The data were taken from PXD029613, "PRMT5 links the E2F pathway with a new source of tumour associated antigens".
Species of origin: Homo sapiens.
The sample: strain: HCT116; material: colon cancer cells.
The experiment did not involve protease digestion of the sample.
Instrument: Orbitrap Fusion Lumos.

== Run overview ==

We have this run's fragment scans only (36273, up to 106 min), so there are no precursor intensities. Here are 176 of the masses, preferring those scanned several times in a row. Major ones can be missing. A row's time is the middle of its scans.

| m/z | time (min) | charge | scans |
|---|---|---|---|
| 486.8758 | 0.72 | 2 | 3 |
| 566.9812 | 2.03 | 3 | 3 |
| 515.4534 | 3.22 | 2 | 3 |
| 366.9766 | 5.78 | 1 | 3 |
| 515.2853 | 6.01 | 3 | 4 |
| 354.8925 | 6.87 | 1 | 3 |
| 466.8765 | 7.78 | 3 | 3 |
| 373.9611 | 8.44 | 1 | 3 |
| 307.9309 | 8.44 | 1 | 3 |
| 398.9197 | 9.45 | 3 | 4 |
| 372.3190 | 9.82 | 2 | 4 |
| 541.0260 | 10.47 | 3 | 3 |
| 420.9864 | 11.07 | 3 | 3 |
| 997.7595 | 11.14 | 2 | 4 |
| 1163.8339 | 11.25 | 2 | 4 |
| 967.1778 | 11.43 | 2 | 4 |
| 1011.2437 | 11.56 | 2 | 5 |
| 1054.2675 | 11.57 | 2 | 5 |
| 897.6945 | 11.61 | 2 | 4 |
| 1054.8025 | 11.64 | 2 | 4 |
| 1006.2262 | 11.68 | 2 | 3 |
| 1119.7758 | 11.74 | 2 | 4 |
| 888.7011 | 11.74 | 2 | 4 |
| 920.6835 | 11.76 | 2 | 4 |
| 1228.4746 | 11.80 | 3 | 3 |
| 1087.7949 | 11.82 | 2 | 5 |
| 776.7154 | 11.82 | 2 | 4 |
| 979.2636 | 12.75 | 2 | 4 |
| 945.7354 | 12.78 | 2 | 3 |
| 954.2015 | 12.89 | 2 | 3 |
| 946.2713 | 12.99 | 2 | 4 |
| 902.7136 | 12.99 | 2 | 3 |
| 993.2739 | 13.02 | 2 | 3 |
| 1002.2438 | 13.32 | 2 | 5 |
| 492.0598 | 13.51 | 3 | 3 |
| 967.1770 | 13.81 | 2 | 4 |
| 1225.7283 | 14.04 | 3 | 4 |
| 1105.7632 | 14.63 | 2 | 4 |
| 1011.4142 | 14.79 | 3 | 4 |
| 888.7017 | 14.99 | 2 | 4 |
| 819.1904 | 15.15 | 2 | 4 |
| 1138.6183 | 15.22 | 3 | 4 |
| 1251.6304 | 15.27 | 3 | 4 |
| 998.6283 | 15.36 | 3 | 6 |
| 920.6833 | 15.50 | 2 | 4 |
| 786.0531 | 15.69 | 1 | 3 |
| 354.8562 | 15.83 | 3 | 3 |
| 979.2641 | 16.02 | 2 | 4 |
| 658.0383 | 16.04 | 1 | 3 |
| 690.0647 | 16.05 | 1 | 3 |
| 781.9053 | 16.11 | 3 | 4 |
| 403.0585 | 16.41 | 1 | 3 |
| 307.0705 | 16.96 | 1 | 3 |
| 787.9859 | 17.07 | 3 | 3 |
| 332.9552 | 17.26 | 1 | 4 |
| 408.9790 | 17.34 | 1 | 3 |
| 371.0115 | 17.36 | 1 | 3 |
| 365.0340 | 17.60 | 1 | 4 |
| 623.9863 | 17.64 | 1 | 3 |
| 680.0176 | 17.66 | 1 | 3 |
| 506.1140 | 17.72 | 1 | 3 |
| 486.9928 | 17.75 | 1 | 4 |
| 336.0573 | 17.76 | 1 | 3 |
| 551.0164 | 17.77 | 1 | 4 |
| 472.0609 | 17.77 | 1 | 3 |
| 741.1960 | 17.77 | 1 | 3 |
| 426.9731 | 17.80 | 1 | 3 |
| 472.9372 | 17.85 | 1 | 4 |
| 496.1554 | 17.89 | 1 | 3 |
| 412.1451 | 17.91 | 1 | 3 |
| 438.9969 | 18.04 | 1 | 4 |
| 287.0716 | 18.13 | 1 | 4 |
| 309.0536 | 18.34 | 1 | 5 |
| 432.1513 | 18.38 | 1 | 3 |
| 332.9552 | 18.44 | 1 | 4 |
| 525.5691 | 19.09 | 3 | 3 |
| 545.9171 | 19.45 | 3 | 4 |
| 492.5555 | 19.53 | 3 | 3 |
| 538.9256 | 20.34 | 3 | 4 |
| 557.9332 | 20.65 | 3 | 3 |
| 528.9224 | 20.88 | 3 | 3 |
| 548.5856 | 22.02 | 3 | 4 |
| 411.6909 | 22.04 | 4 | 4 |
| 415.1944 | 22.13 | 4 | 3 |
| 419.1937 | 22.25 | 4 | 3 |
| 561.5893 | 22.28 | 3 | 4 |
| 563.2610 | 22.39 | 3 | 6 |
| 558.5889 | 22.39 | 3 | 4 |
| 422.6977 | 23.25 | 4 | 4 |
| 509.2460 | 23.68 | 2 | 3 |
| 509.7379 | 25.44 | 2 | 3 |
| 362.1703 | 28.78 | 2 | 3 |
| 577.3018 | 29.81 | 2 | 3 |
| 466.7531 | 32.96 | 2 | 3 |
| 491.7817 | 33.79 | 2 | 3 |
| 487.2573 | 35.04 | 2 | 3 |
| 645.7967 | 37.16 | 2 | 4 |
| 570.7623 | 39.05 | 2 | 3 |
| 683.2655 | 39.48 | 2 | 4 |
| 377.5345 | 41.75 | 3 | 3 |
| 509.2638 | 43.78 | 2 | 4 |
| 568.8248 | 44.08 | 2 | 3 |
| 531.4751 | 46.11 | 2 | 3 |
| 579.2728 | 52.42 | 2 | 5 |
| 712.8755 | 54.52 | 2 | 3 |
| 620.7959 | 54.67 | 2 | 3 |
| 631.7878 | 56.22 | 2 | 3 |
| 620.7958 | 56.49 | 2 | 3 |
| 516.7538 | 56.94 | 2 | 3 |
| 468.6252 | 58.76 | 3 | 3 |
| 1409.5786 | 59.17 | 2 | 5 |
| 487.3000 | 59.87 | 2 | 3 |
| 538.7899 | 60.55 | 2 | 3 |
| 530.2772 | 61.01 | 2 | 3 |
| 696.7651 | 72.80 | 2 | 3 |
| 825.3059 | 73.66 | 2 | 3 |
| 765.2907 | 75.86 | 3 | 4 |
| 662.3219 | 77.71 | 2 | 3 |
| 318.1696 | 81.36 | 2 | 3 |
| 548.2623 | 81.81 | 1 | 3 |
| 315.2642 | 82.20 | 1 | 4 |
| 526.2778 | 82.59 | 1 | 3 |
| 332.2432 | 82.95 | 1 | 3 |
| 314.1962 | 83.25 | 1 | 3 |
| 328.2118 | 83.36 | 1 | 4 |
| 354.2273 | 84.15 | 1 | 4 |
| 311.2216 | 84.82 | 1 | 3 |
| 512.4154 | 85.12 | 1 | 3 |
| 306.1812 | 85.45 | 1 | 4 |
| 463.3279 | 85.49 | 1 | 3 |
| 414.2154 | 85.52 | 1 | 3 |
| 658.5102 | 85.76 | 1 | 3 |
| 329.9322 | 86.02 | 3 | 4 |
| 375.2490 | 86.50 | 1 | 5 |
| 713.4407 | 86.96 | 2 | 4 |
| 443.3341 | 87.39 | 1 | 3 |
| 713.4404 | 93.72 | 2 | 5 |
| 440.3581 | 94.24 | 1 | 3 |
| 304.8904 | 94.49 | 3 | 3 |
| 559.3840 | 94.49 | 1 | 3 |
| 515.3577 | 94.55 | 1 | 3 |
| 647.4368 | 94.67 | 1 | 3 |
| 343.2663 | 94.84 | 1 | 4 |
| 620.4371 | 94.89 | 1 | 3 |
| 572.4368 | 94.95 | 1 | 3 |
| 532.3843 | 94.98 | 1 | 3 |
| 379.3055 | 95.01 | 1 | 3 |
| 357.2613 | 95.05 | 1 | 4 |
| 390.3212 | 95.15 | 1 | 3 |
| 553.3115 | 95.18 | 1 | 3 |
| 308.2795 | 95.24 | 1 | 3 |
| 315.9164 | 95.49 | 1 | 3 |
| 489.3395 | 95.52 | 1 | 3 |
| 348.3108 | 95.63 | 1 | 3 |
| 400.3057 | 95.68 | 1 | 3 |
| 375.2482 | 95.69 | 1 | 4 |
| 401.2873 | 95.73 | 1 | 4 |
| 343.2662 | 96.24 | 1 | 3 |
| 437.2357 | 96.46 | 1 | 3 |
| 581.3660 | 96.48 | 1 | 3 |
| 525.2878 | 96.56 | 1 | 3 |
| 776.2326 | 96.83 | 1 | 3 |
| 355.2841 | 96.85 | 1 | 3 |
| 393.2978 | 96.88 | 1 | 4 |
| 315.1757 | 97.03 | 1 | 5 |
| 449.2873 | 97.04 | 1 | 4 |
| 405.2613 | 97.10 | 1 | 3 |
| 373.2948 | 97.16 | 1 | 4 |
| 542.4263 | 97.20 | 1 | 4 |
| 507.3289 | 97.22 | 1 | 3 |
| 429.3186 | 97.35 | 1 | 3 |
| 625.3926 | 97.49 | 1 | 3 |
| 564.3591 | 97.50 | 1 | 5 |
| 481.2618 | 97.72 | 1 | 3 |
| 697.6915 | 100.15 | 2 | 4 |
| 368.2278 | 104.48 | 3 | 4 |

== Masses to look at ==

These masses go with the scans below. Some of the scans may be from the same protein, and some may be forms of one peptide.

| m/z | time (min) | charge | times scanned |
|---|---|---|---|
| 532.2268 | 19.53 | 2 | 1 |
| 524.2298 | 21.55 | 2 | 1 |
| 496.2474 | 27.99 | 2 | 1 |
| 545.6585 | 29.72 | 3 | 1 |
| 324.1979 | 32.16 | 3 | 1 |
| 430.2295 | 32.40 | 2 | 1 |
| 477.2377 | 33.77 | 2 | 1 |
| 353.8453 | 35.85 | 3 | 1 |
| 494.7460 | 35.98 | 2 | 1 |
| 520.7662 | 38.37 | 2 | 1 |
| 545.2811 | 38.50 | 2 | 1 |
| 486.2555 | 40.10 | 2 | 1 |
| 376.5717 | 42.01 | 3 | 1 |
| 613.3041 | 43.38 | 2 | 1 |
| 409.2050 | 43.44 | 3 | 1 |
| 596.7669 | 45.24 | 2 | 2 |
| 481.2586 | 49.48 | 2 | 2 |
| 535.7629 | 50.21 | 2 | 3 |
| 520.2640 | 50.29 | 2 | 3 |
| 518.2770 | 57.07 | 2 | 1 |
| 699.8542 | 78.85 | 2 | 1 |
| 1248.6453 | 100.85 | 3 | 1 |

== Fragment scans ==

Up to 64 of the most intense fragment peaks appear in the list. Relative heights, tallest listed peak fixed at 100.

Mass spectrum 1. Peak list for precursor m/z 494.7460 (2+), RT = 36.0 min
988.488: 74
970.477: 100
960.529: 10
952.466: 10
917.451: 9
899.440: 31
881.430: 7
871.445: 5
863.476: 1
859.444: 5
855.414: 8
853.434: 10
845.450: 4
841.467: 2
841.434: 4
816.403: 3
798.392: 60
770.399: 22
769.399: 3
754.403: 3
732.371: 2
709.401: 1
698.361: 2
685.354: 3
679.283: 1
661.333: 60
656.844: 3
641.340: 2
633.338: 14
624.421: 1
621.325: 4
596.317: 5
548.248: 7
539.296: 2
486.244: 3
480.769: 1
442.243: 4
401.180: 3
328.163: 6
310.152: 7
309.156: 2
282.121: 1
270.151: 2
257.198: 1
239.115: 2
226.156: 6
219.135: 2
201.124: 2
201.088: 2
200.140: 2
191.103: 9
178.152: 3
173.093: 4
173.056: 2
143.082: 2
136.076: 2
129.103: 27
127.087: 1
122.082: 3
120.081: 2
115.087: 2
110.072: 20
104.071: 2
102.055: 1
Top candidate: ERDFIHTA
Match probability: 99%
From: Endophilin-B2 (SH3GLB2, Q9NR46)
Assigned peaks: 988.488 = parent+; 661.333 = b5+; 798.392 = b6+; 899.440 = b7+; 770.399 = a6+; 110.072 = imm. H; 633.338 = a5+; 191.103 = y2+; 881.430 = b7-H2O+; 310.152 = y3-H2O+; 548.248 = b4+; 328.163 = y3+; 871.445 = a7+; 859.444 = y7+; 841.434 = y7-H2O+; 173.093 = y2-H2O+; 401.180 = b3+; 120.081 = imm. F; 102.055 = a1+

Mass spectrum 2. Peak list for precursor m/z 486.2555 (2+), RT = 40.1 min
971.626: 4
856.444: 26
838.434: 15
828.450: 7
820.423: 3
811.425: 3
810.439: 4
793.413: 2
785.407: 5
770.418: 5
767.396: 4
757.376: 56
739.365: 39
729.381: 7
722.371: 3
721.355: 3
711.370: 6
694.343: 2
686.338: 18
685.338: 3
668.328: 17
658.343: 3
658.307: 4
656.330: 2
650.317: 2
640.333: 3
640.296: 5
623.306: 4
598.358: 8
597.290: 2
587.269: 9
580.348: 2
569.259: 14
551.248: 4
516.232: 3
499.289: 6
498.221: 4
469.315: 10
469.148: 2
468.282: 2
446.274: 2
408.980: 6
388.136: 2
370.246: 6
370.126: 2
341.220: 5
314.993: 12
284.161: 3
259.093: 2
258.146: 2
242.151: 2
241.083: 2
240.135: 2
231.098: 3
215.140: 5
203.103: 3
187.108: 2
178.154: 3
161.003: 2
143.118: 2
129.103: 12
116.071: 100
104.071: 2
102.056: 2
Top candidate: EEEKAVAVP
Match probability: 99%
From: Lethal(3)malignant brain tumor-like protein 3 (L3MBTL3, Q96JM7)
Assigned peaks: 116.071 = y1+; 757.376 = b7+; 739.365 = b7-H2O+; 856.444 = b8+; 686.338 = b6+; 668.328 = b6-H2O+; 838.434 = b8-H2O+; 569.259 = b5-H2O+; 587.269 = b5+; 729.381 = a7+; 828.450 = a8+; 370.246 = internal-KAVA; 215.140 = y2+; 341.220 = internal-AVAV; 498.221 = b4-H2O+; 231.098 = a2+; 658.343 = a6+; 516.232 = b4+; 259.093 = b2+; 242.151 = internal-AVA; 240.135 = internal-EK-H2O; 370.126 = b3-H2O+; 241.083 = b2-H2O+; 258.146 = internal-EK; 102.056 = a1+; 388.136 = b3+

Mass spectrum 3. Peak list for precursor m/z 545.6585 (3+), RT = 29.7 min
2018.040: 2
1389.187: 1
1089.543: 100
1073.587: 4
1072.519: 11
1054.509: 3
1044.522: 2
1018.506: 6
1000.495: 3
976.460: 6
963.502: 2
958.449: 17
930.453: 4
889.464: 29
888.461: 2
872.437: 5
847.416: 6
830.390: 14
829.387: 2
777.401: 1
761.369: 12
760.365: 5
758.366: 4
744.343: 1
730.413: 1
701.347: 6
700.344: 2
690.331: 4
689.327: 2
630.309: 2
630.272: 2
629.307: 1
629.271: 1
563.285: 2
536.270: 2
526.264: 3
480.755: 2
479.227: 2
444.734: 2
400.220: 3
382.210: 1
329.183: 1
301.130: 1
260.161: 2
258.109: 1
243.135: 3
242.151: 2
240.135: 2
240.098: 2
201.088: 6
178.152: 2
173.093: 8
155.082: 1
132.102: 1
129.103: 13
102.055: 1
Top candidate: unidentified
Part of the spectrum fits: AEKAYHEQL (2+, m/z 544.77): 132.102 = y1+; 201.088 = b2+; 260.161 = y2+; 329.183 = b3+; 400.220 = b4+; 526.264 = y4+; 563.285 = b5+; 689.327 = y5+; 700.344 = b6+; 760.365 = y6+; 829.387 = b7+; 888.461 = y7+

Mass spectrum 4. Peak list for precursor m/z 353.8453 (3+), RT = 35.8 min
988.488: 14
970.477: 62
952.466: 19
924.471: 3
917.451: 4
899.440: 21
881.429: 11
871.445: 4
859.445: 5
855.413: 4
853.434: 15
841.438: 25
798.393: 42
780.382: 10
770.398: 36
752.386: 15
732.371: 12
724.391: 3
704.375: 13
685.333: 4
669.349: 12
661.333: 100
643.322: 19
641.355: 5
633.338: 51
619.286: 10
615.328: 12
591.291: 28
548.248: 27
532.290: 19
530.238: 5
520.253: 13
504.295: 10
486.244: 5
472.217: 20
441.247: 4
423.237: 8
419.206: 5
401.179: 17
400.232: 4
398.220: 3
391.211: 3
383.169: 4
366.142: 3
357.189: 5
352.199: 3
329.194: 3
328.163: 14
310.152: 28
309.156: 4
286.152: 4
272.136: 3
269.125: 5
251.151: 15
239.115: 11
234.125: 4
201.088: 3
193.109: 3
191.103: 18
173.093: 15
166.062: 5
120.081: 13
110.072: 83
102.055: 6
Compared with scan 1, the neutral mass is about 71.04 Da heavier. Recurring here: that scan's y2+, y3+ and y7+. Moved by the same mass: scan 1's b3+ to 472.217 (b4+ here), b4+ to 619.286 (b5+ here), b5+ to 732.371 (b6+ here), b7+ to 970.477 (b8+ here).
Top candidate: AERDFIHTA
Match probability: 99%
From: Endophilin-B2 (SH3GLB2, Q9NR46)
Assigned peaks: 110.072 = imm. H; 970.477 = b8+; 310.152 = y3-H2O+; 591.291 = a5+; 548.248 = internal-ERDF; 841.438 = y7-H2O+; 472.217 = b4+; 532.290 = internal-RDFI; 952.466 = b8-H2O+; 191.103 = y2+; 401.179 = internal-ERD; 173.093 = a2+; 328.163 = y3+; 988.488 = y8+; 120.081 = imm. F; 704.375 = a6+; 732.371 = b6+; 619.286 = b5+; 423.237 = y4-H2O+; 102.055 = imm. E; 357.189 = b3+; 859.445 = y7+; 419.206 = internal-RDF; 441.247 = y4+; 383.169 = internal-ERD-H2O; 685.333 = y6-H2O+; 329.194 = a3+; 352.199 = internal-IHT; 398.220 = internal-FIH; 201.088 = b2+

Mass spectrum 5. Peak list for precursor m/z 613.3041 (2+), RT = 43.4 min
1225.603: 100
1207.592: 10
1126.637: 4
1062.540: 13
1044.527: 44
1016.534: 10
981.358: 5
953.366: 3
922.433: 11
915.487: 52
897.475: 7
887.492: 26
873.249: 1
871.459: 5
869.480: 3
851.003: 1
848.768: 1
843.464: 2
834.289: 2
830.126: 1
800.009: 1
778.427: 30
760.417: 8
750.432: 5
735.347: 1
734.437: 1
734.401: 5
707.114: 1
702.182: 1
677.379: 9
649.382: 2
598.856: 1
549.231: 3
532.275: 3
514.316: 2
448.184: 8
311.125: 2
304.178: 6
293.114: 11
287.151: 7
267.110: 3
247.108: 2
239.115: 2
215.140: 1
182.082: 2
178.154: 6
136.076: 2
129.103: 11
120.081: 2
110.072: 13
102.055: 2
Top candidate: FRPLYTHEY
Match probability: 99%
From: Translocation protein SEC62 (SEC62, Q99442)
Assigned peaks: 1225.603 = parent+; 915.487 = b7+; 1044.527 = b8+; 778.427 = b6+; 887.492 = a7+; 110.072 = imm. H; 293.114 = y2-H2O+; 922.433 = y7+; 1016.534 = a8+; 677.379 = b5+; 760.417 = b6-H2O+; 448.184 = y3+; 287.151 = b2-NH3+; 897.475 = b7-H2O+; 304.178 = b2+; 750.432 = a6+; 549.231 = y4+; 267.110 = internal-HE; 120.081 = imm. F; 182.082 = y1+; 514.316 = b4+; 136.076 = imm. Y; 649.382 = a5+; 311.125 = y2+; 239.115 = internal-TH; 102.055 = imm. E

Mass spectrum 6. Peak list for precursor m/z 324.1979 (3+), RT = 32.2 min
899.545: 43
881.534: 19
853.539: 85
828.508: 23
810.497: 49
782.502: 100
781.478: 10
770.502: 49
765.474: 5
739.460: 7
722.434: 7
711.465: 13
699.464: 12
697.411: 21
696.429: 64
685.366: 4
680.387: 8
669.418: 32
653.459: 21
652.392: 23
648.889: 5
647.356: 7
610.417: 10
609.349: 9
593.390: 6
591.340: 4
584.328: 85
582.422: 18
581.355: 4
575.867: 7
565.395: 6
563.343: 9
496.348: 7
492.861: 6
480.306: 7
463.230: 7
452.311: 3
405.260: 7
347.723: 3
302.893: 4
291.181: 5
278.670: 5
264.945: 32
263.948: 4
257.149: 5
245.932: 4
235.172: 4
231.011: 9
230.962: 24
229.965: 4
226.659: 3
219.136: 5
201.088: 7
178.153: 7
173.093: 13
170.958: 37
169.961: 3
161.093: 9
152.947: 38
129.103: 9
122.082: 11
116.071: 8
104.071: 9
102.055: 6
Top candidate: AEARRILAA
Match probability: 99%
From: Protein tyrosine phosphatase domain-containing protein 1 (PTPDC1, A2A3K4)
Assigned peaks: 782.502 = a7+; 584.328 = b5+; 853.539 = a8+; 810.497 = b7+; 770.502 = y7+; 899.545 = y8+; 669.418 = a6+; 697.411 = b6+; 881.534 = b8+; 173.093 = a2+; 699.464 = y6+; 161.093 = y2+; 680.387 = b6-NH3+; 201.088 = b2+; 102.055 = imm. E

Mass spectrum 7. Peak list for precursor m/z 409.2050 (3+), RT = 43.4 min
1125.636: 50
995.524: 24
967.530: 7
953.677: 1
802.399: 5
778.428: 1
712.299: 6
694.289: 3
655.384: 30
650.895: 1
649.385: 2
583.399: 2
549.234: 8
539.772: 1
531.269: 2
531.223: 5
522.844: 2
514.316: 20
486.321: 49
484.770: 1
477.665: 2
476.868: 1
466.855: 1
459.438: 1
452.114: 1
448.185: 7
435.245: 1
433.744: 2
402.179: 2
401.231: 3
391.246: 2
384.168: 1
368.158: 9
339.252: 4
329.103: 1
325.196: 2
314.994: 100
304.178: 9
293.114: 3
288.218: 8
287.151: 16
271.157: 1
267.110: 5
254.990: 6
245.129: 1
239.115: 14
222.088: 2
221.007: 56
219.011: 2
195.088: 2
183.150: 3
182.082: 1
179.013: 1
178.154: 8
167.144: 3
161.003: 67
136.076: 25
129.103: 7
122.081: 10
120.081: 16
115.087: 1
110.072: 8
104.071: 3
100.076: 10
Same neutral mass as scan 5, in a different charge state and at about the same time. The peaks in common include that scan's b2+, b4+, b6+, y1+, y3+ and y4+.
Top candidate: FRPLYTHEY
Match probability: 99%
From: Translocation protein SEC62 (SEC62, Q99442)
Assigned peaks: 486.321 = a4+; 136.076 = imm. Y; 514.316 = b4+; 287.151 = b2-NH3+; 120.081 = imm. F; 304.178 = b2+; 368.158 = internal-THE; 549.234 = y4+; 110.072 = imm. H; 448.185 = y3+; 712.299 = y5+; 531.223 = y4-H2O+; 293.114 = y2-H2O+; 401.231 = b3+; 694.289 = y5-H2O+; 402.179 = internal-YTH; 778.428 = b6+; 182.082 = y1+; 539.772 = y8++; 384.168 = internal-YTH-H2O

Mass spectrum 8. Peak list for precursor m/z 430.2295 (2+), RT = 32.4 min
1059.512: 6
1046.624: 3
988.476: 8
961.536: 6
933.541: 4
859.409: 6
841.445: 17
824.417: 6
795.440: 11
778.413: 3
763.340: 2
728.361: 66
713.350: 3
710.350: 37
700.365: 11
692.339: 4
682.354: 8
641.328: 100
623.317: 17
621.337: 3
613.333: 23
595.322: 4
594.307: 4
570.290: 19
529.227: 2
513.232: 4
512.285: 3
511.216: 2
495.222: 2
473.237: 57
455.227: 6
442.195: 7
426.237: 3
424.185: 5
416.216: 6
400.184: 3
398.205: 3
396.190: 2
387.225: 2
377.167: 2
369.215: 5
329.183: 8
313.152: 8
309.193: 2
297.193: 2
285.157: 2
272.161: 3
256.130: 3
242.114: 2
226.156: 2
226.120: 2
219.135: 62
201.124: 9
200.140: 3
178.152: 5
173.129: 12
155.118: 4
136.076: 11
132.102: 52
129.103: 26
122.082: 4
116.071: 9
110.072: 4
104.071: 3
Top candidate: KAESGPASL
Match probability: 99%
From: Sterol regulatory element-binding protein 1 (SREBF1, P36956)
Assigned peaks: 641.328 = b7+; 728.361 = b8+; 219.135 = y2+; 473.237 = b5+; 132.102 = y1+; 710.350 = b8-H2O+; 613.333 = a7+; 570.290 = b6+; 623.317 = b7-H2O+; 700.365 = a8+; 201.124 = y2-H2O+; 313.152 = internal-SGPA; 329.183 = b3+; 455.227 = b5-H2O+; 416.216 = b4+; 369.215 = y4-H2O+; 398.205 = b4-H2O+; 200.140 = b2+; 256.130 = internal-PAS; 713.350 = y8-H2O+; 426.237 = y5-H2O+; 272.161 = y3-H2O+; 387.225 = y4+; 226.120 = internal-GPA; 242.114 = internal-SGP

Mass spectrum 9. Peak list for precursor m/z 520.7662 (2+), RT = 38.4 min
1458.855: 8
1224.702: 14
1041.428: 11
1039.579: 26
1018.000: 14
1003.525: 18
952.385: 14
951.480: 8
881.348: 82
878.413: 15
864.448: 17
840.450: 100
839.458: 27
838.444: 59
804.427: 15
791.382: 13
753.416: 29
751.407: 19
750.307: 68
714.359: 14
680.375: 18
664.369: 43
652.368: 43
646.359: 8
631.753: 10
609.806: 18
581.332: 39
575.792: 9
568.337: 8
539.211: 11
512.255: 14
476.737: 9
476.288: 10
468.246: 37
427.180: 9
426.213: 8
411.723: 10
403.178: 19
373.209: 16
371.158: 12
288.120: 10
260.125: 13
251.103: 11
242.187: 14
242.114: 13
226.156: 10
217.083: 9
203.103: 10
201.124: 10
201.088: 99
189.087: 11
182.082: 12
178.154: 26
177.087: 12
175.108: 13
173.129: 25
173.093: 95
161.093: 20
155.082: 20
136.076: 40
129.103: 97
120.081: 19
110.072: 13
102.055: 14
Top candidate: AESTALKYSA
Match probability: 99%
From: DIS3-like exonuclease 2 (DIS3L2, Q8IYB7)
Assigned peaks: 840.450 = y8+; 201.088 = b2+; 173.093 = a2+; 652.368 = y6+; 136.076 = imm. Y; 581.332 = y5+; 468.246 = y4+; 753.416 = y7+; 864.448 = b8+; 373.209 = internal-STAL; 102.055 = imm. E; 512.255 = parent-NH3++; 260.125 = a3+; 371.158 = b4-H2O+; 177.087 = y2+; 288.120 = b3+; 411.723 = y8-H2O++; 476.288 = internal-ALKY; 476.737 = y9-NH3++; 951.480 = b9+

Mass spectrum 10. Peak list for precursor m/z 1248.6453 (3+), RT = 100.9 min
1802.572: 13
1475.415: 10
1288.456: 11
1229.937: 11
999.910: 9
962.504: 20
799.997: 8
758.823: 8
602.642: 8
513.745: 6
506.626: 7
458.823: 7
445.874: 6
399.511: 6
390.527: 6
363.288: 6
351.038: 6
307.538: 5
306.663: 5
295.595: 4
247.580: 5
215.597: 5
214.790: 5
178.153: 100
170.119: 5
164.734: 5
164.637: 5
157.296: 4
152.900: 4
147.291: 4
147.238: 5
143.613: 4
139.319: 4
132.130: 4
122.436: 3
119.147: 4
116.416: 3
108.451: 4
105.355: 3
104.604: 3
Top candidate: no confident match

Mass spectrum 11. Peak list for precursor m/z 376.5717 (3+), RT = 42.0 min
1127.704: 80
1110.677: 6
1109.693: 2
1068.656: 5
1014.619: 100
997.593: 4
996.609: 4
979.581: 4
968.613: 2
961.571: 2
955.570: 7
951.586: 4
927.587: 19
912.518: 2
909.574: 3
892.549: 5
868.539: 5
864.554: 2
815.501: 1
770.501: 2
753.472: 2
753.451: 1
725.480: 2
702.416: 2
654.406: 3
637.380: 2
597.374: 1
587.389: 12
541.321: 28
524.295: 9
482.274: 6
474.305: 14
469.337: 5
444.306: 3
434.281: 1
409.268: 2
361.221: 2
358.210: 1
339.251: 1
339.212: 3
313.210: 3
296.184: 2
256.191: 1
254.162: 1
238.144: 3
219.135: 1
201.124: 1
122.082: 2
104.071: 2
Top candidate: RRLDIVRSL
Match probability: 99%
From: von Hippel-Lindau disease tumor suppressor (VHL, P40337)
Assigned peaks: 1127.704 = parent+; 541.321 = b4+; 474.305 = y4+; 587.389 = y5+; 524.295 = b4-NH3+; 892.549 = b7-NH3+; 979.581 = b8-NH3+; 996.609 = b8+; 909.574 = b7+; 654.406 = b5+; 313.210 = b2+; 702.416 = y6+; 968.613 = a8+; 753.472 = b6+; 296.184 = b2-NH3+; 637.380 = b5-NH3+; 409.268 = b3-NH3+; 725.480 = a6+; 219.135 = y2+; 815.501 = y7+; 358.210 = y3-NH3+; 201.124 = y2-H2O+

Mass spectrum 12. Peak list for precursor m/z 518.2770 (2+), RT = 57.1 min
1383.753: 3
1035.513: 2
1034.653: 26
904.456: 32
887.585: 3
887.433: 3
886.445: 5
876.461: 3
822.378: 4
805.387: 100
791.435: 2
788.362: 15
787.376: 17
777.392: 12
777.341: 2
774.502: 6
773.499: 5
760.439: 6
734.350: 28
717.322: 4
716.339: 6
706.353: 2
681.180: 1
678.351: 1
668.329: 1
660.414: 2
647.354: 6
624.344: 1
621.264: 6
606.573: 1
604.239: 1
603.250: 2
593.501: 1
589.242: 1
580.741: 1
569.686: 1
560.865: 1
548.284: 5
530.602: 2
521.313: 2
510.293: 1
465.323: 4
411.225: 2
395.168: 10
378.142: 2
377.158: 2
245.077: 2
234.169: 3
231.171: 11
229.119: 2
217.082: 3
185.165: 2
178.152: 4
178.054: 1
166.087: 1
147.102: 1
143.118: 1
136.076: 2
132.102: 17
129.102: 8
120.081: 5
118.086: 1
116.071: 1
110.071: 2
Top candidate: QEHPELAVL
Match probability: 99%
From: Bifunctional arginine demethylase and lysyl-hydroxylase JMJD6 (JMJD6, Q6NYC1)
Assigned peaks: 805.387 = b7+; 904.456 = b8+; 734.350 = b6+; 787.376 = b7-H2O+; 132.102 = y1+; 788.362 = b7-NH3+; 777.392 = a7+; 231.171 = y2+; 395.168 = b3+; 716.339 = b6-H2O+; 621.264 = b5+; 760.439 = y7-H2O+; 886.445 = b8-H2O+; 717.322 = b6-NH3+; 887.433 = b8-NH3+; 876.461 = a8+; 377.158 = b3-H2O+; 110.071 = imm. H; 603.250 = b5-H2O+; 411.225 = internal-PELA; 706.353 = a6+; 378.142 = b3-NH3+; 604.239 = b5-NH3+; 510.293 = internal-PELAV

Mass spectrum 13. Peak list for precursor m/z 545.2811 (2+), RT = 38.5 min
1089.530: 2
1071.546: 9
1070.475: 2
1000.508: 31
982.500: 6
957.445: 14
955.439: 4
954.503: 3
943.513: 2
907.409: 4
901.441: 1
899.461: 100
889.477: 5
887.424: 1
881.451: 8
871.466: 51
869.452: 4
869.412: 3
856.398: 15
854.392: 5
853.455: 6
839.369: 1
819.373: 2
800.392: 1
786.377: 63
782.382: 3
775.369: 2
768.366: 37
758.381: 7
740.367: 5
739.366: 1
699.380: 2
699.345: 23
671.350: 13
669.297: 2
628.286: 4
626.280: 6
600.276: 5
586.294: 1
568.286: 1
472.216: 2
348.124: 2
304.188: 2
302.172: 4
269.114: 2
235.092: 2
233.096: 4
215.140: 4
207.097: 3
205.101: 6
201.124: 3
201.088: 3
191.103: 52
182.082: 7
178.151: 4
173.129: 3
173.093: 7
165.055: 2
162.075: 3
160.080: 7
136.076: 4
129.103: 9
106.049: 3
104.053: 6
Top candidate: AEDRQVSITA
Match probability: 99%
From: Clustered mitochondria protein homolog (CLUH, O75153)
Assigned peaks: 899.461 = b8+; 786.377 = b7+; 191.103 = y2+; 871.466 = y8-H2O+; 768.366 = b7-H2O+; 1000.508 = b9+; 699.345 = b6+; 671.350 = a6+; 881.451 = b8-H2O+; 173.093 = a2+; 758.381 = a7+; 982.500 = b9-H2O+; 600.276 = b5+; 889.477 = y8+; 302.172 = internal-SIT; 215.140 = internal-IT; 201.124 = internal-SI; 201.088 = b2+; 173.129 = internal-SI-CO; 472.216 = b4+; 304.188 = y3+
Looks chimeric with: MTDIKNDSY (2+, m/z 543.74): 182.082 = y1+; 233.096 = b2+; 269.114 = y2+; 348.124 = b3+; 626.280 = y5+; 739.366 = y6+; 854.392 = y7+; 955.439 = y8+

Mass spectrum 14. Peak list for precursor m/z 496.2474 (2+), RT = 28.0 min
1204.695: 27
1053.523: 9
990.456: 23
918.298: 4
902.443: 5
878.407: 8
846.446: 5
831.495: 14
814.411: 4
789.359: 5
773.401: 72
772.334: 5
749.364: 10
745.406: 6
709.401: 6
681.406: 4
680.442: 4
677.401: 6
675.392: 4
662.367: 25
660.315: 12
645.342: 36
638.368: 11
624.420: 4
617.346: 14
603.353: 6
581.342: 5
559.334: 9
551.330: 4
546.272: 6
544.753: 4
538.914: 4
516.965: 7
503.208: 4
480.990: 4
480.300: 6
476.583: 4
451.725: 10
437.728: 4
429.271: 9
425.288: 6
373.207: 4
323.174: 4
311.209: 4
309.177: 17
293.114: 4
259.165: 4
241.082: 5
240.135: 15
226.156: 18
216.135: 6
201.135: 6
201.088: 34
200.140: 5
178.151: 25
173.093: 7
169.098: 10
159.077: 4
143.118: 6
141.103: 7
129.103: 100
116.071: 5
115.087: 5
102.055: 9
Top candidate: IERM[Oxidation]VQEA
Match probability: 99%
From: Heat shock cognate 71 kDa protein (HSPA8, P11142) (or a close relative)
Assigned peaks: 773.401 = b6+; 645.342 = b5+; 201.088 = y2-H2O+; 617.346 = a5+; 749.364 = y6+; 451.725 = b7++; 102.055 = imm. E; 878.407 = y7+; 745.406 = a6+; 546.272 = b4+; 709.401 = b6-CH4SO+; 581.342 = b5-CH4SO+; 902.443 = b7+; 814.411 = y7-CH4SO+; 323.174 = b5++

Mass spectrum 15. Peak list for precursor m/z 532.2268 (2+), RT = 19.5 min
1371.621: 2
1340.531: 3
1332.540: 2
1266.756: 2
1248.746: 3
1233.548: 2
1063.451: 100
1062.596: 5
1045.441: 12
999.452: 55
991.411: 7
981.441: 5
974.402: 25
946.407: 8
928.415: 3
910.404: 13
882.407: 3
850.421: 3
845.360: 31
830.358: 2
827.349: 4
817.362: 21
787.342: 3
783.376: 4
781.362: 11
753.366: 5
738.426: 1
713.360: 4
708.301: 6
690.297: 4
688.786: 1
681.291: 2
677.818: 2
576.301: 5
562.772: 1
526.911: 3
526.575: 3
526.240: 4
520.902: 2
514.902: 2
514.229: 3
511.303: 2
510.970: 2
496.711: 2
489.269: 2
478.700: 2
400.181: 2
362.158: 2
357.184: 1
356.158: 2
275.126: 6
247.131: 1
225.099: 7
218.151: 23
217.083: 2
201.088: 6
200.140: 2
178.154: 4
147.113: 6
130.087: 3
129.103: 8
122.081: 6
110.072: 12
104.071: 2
Top candidate: SEM[Oxidation]RTSHEA
Match probability: 99%
From: Lethal(3)malignant brain tumor-like protein 3 (L3MBTL3, Q96JM7)
Assigned peaks: 1063.451 = parent+; 845.360 = b7+; 974.402 = b8+; 817.362 = a7+; 910.404 = b8-CH4SO+; 110.072 = imm. H; 781.362 = b7-CH4SO+; 946.407 = a8+; 201.088 = y2-H2O+; 708.301 = b6+; 783.376 = y7-CH4SO+; 827.349 = b7-H2O+; 478.700 = b8-H2O++; 356.158 = y3+; 217.083 = b2+

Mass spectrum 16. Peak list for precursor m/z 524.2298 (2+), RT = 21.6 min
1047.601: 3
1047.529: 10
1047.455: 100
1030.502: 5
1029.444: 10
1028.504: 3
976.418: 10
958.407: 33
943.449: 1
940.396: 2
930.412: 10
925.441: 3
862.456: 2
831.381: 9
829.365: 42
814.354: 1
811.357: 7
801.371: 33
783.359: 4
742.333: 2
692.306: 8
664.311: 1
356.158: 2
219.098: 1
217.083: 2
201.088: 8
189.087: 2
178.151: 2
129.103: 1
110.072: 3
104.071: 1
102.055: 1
Compared with scan 15, this peptide measures about 15.99 Da lighter. The peaks in common include scan 15's b2+ and y3+. Moved by the same mass: that scan's b6+ to 692.306, b7+ to 829.365, b8+ to 958.407.
Top candidate: SEMRTSHEA
Match probability: 99%
From: Lethal(3)malignant brain tumor-like protein 3 (L3MBTL3, Q96JM7)
Assigned peaks: 1047.455 = parent+; 829.365 = b7+; 958.407 = b8+; 801.371 = a7+; 930.412 = a8+; 831.381 = y7+; 692.306 = b6+; 201.088 = y2-H2O+; 811.357 = b7-H2O+; 110.072 = imm. H; 940.396 = b8-H2O+; 217.083 = b2+; 356.158 = y3+; 189.087 = a2+; 664.311 = a6+; 814.354 = y7-NH3+; 102.055 = imm. E; 219.098 = y2+

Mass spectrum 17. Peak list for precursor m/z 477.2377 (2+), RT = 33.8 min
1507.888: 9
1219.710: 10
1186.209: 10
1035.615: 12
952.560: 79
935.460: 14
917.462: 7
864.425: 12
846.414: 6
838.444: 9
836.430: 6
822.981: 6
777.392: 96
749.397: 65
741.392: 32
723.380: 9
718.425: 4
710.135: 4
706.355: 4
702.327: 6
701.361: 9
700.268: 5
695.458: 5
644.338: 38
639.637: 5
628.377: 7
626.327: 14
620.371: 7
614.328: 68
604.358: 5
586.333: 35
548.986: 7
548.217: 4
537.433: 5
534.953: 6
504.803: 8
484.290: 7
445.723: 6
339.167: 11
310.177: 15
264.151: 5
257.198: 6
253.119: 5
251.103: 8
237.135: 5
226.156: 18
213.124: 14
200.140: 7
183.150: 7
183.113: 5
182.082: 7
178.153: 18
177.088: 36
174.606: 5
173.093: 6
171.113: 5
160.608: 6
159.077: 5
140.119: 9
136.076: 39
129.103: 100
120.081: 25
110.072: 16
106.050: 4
Top candidate: not identified

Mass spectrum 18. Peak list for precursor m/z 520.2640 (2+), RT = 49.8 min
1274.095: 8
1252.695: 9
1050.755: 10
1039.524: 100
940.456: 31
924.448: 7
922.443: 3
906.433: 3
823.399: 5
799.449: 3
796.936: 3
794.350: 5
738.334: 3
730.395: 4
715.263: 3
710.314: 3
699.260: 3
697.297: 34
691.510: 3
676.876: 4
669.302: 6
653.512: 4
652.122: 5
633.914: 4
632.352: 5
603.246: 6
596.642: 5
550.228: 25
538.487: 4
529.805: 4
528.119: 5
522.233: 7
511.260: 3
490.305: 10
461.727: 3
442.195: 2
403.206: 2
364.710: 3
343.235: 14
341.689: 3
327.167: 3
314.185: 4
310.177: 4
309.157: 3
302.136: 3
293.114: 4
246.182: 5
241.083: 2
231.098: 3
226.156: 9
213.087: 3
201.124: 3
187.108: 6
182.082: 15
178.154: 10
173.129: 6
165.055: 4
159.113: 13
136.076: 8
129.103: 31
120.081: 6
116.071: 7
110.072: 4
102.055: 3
Top candidate: [Gln->pyro-Glu]-QEATHFPKV
Match probability: 99%
From: Coiled-coil domain-containing protein 74A (CCDC74A, Q96AQ1) (or a close relative)
Assigned peaks: 1039.524 = parent+; 697.297 = b6+; 550.228 = b5+; 343.235 = y3+; 490.305 = y4+; 522.233 = a5+; 669.302 = a6+; 120.081 = imm. F; 794.350 = b7+; 246.182 = y2+; 110.072 = imm. H; 314.185 = y5++; 511.260 = parent-H2O++; 922.443 = b8+; 102.055 = imm. E; 302.136 = internal-EAT; 799.449 = y7+; 461.727 = b8++; 213.087 = a2+; 364.710 = y6++; 241.083 = b2+

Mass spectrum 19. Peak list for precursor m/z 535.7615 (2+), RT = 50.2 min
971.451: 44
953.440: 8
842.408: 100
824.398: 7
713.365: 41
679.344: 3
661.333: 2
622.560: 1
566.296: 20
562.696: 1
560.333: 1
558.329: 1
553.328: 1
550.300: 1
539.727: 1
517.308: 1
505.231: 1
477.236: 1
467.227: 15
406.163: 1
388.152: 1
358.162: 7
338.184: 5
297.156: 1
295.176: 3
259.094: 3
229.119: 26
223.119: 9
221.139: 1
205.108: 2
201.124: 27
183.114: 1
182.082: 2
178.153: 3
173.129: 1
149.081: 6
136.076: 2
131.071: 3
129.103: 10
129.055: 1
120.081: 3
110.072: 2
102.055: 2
Top candidate: VEEFVERY
Match probability: 99%
From: Bifunctional arginine demethylase and lysyl-hydroxylase JMJD6 (JMJD6, Q6NYC1)
Assigned peaks: 842.408 = y6+; 971.451 = y7+; 713.365 = y5+; 201.124 = a2+; 229.119 = b2+; 566.296 = y4+; 467.227 = y3+; 953.440 = y7-H2O+; 358.162 = b3+; 824.398 = y6-H2O+; 338.184 = y2+; 120.081 = imm. F; 259.094 = internal-EE; 136.076 = imm. Y; 102.055 = imm. E; 182.082 = y1+; 388.152 = internal-EEF-H2O; 505.231 = b4+; 477.236 = a4+; 406.163 = internal-EEF

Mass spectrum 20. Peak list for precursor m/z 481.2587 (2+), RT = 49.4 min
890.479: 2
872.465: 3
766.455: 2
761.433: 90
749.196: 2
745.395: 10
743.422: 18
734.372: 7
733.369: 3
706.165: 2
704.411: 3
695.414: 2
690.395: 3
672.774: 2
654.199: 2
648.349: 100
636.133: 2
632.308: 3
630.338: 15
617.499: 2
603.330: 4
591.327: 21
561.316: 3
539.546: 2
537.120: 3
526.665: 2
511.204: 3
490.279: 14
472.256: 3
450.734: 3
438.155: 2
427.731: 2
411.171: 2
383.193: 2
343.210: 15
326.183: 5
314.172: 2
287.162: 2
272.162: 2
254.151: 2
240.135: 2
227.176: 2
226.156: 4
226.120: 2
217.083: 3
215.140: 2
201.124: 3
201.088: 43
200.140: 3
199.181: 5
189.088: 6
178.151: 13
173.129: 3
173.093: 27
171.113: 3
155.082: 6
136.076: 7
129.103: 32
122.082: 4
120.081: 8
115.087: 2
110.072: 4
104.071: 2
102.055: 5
Top candidate: AELGTFPRA
Match probability: 99%
From: Biogenesis of lysosome-related organelles complex 1 subunit 4 (BLOC1S4, Q9NUP1)
Assigned peaks: 648.349 = y6+; 761.433 = y7+; 201.088 = b2+; 173.093 = a2+; 591.327 = y5+; 743.422 = y7-H2O+; 630.338 = y6-H2O+; 343.210 = y3+; 490.279 = y4+; 120.081 = imm. F; 326.183 = y3-NH3+; 102.055 = imm. E; 872.465 = b8+; 472.256 = parent-H2O++; 171.113 = internal-LG; 272.162 = internal-LGT; 890.479 = y8+; 427.731 = b8-H2O++; 314.172 = b3+; 287.162 = y5-H2O++; 254.151 = internal-LGT-H2O

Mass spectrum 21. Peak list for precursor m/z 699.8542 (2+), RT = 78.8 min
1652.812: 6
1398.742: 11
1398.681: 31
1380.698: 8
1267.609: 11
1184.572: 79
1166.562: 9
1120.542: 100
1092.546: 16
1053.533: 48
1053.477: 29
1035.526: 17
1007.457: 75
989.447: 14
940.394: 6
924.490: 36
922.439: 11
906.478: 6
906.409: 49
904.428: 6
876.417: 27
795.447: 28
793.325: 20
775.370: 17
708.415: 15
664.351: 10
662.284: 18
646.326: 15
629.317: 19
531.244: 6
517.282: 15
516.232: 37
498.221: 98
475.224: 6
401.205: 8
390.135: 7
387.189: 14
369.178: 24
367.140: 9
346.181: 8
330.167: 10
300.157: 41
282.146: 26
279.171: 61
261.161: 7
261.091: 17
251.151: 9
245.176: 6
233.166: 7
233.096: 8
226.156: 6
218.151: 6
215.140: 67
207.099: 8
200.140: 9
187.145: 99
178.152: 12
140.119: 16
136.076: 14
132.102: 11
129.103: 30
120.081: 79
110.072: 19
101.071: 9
Top candidate: TLMEESGKMIFL
Match probability: 99%
From: DNA excision repair protein ERCC-6-like (ERCC6L, Q2NKX8)
Assigned peaks: 1120.542 = b10+; 187.145 = a2+; 120.081 = imm. F; 1184.572 = y10+; 1007.457 = b9+; 215.140 = b2+; 279.171 = y2+; 1053.533 = y9+; 924.490 = y8+; 795.447 = y7+; 876.417 = b8+; 261.091 = internal-ME; 1035.526 = y9-H2O+; 1092.546 = a10+; 708.415 = y6+; 989.447 = b9-H2O+; 1267.609 = b11+; 132.102 = y1+; 1166.562 = y10-H2O+; 233.096 = internal-ME-CO; 346.181 = b3+; 390.135 = internal-MEE; 261.161 = y2-H2O+; 475.224 = b4+; 906.478 = y8-H2O+

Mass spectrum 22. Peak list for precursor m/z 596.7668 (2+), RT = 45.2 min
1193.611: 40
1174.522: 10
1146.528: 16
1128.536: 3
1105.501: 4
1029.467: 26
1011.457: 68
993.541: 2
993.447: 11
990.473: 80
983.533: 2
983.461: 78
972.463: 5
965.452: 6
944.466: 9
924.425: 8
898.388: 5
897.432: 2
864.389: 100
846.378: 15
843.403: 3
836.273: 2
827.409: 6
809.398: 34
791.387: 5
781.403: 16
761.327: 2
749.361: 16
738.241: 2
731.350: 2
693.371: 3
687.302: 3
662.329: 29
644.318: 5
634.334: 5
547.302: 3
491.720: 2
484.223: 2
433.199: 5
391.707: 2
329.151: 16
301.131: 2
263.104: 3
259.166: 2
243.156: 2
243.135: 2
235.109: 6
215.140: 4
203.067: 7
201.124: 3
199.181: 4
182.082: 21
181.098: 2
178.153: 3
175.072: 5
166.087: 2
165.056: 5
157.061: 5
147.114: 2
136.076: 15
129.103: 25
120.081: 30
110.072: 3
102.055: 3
Top candidate: SDFRKDDFY
Match probability: 99%
From: Vezatin (VEZT, Q9HBM0)
Assigned peaks: 864.389 = b7+; 990.473 = y7+; 983.461 = a8+; 1011.457 = b8+; 120.081 = imm. F; 182.082 = y1+; 749.361 = b6+; 329.151 = y2+; 136.076 = imm. Y; 846.378 = b7-H2O+; 993.447 = b8-H2O+; 203.067 = b2+; 235.109 = internal-DF-CO; 634.334 = b5+; 175.072 = a2+; 972.463 = y7-H2O+; 1105.501 = y8+; 547.302 = internal-DFRK; 843.403 = y6+; 687.302 = y5+; 263.104 = internal-DF; 731.350 = b6-H2O+

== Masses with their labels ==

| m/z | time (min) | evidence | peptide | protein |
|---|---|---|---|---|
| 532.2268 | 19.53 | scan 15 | SEM[Oxidation]RTSHEA | L3MBTL3 |
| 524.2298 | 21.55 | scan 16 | SEMRTSHEA | L3MBTL3 |
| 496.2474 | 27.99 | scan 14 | IERM[Oxidation]VQEA | HSPA8 (or a close relative) |
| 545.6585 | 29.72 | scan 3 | unassigned | - |
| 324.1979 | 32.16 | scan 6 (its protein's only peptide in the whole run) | AEARRILAA | PTPDC1 (rests on one peptide) |
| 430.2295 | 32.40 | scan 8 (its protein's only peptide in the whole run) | KAESGPASL | SREBF1 (rests on one peptide) |
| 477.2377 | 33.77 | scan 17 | unassigned | - |
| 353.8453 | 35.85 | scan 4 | AERDFIHTA | SH3GLB2 |
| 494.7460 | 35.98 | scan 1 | ERDFIHTA | SH3GLB2 |
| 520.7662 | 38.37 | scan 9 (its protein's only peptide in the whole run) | AESTALKYSA | DIS3L2 (rests on one peptide) |
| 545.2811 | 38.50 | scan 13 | AEDRQVSITA | CLUH |
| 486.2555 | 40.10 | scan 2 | EEEKAVAVP | L3MBTL3 |
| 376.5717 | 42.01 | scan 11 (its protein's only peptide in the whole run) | RRLDIVRSL | VHL (rests on one peptide) |
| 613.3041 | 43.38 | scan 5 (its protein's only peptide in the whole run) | FRPLYTHEY | SEC62 (rests on one peptide) |
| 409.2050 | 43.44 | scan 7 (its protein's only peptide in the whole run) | FRPLYTHEY | SEC62 (rests on one peptide) |
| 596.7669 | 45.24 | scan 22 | SDFRKDDFY | VEZT |
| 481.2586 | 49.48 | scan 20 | AELGTFPRA | BLOC1S4 |
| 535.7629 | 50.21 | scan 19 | VEEFVERY | JMJD6 |
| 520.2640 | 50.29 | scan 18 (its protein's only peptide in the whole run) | [Gln->pyro-Glu]-QEATHFPKV | CCDC74A (or a close relative) (rests on one peptide) |
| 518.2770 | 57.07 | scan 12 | QEHPELAVL | JMJD6 |
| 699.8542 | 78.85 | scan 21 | TLMEESGKMIFL | ERCC6L |
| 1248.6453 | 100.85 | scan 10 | unassigned | - |

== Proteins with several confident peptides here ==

- Scans 1 and 4: 2 peptides of Endophilin-B2 (SH3GLB2, Q9NR46). These scans cover residues 128-136 of its 395 residues.
- Scans 2, 15 and 16: 2 peptides of Lethal(3)malignant brain tumor-like protein 3 (L3MBTL3, Q96JM7). These scans cover residues 239-247 and 646-654 of its 780 residues.
- Scans 12 and 19: 2 peptides of Bifunctional arginine demethylase and lysyl-hydroxylase JMJD6 (JMJD6, Q6NYC1). These scans cover residues 56-63 and 318-326 of its 403 residues.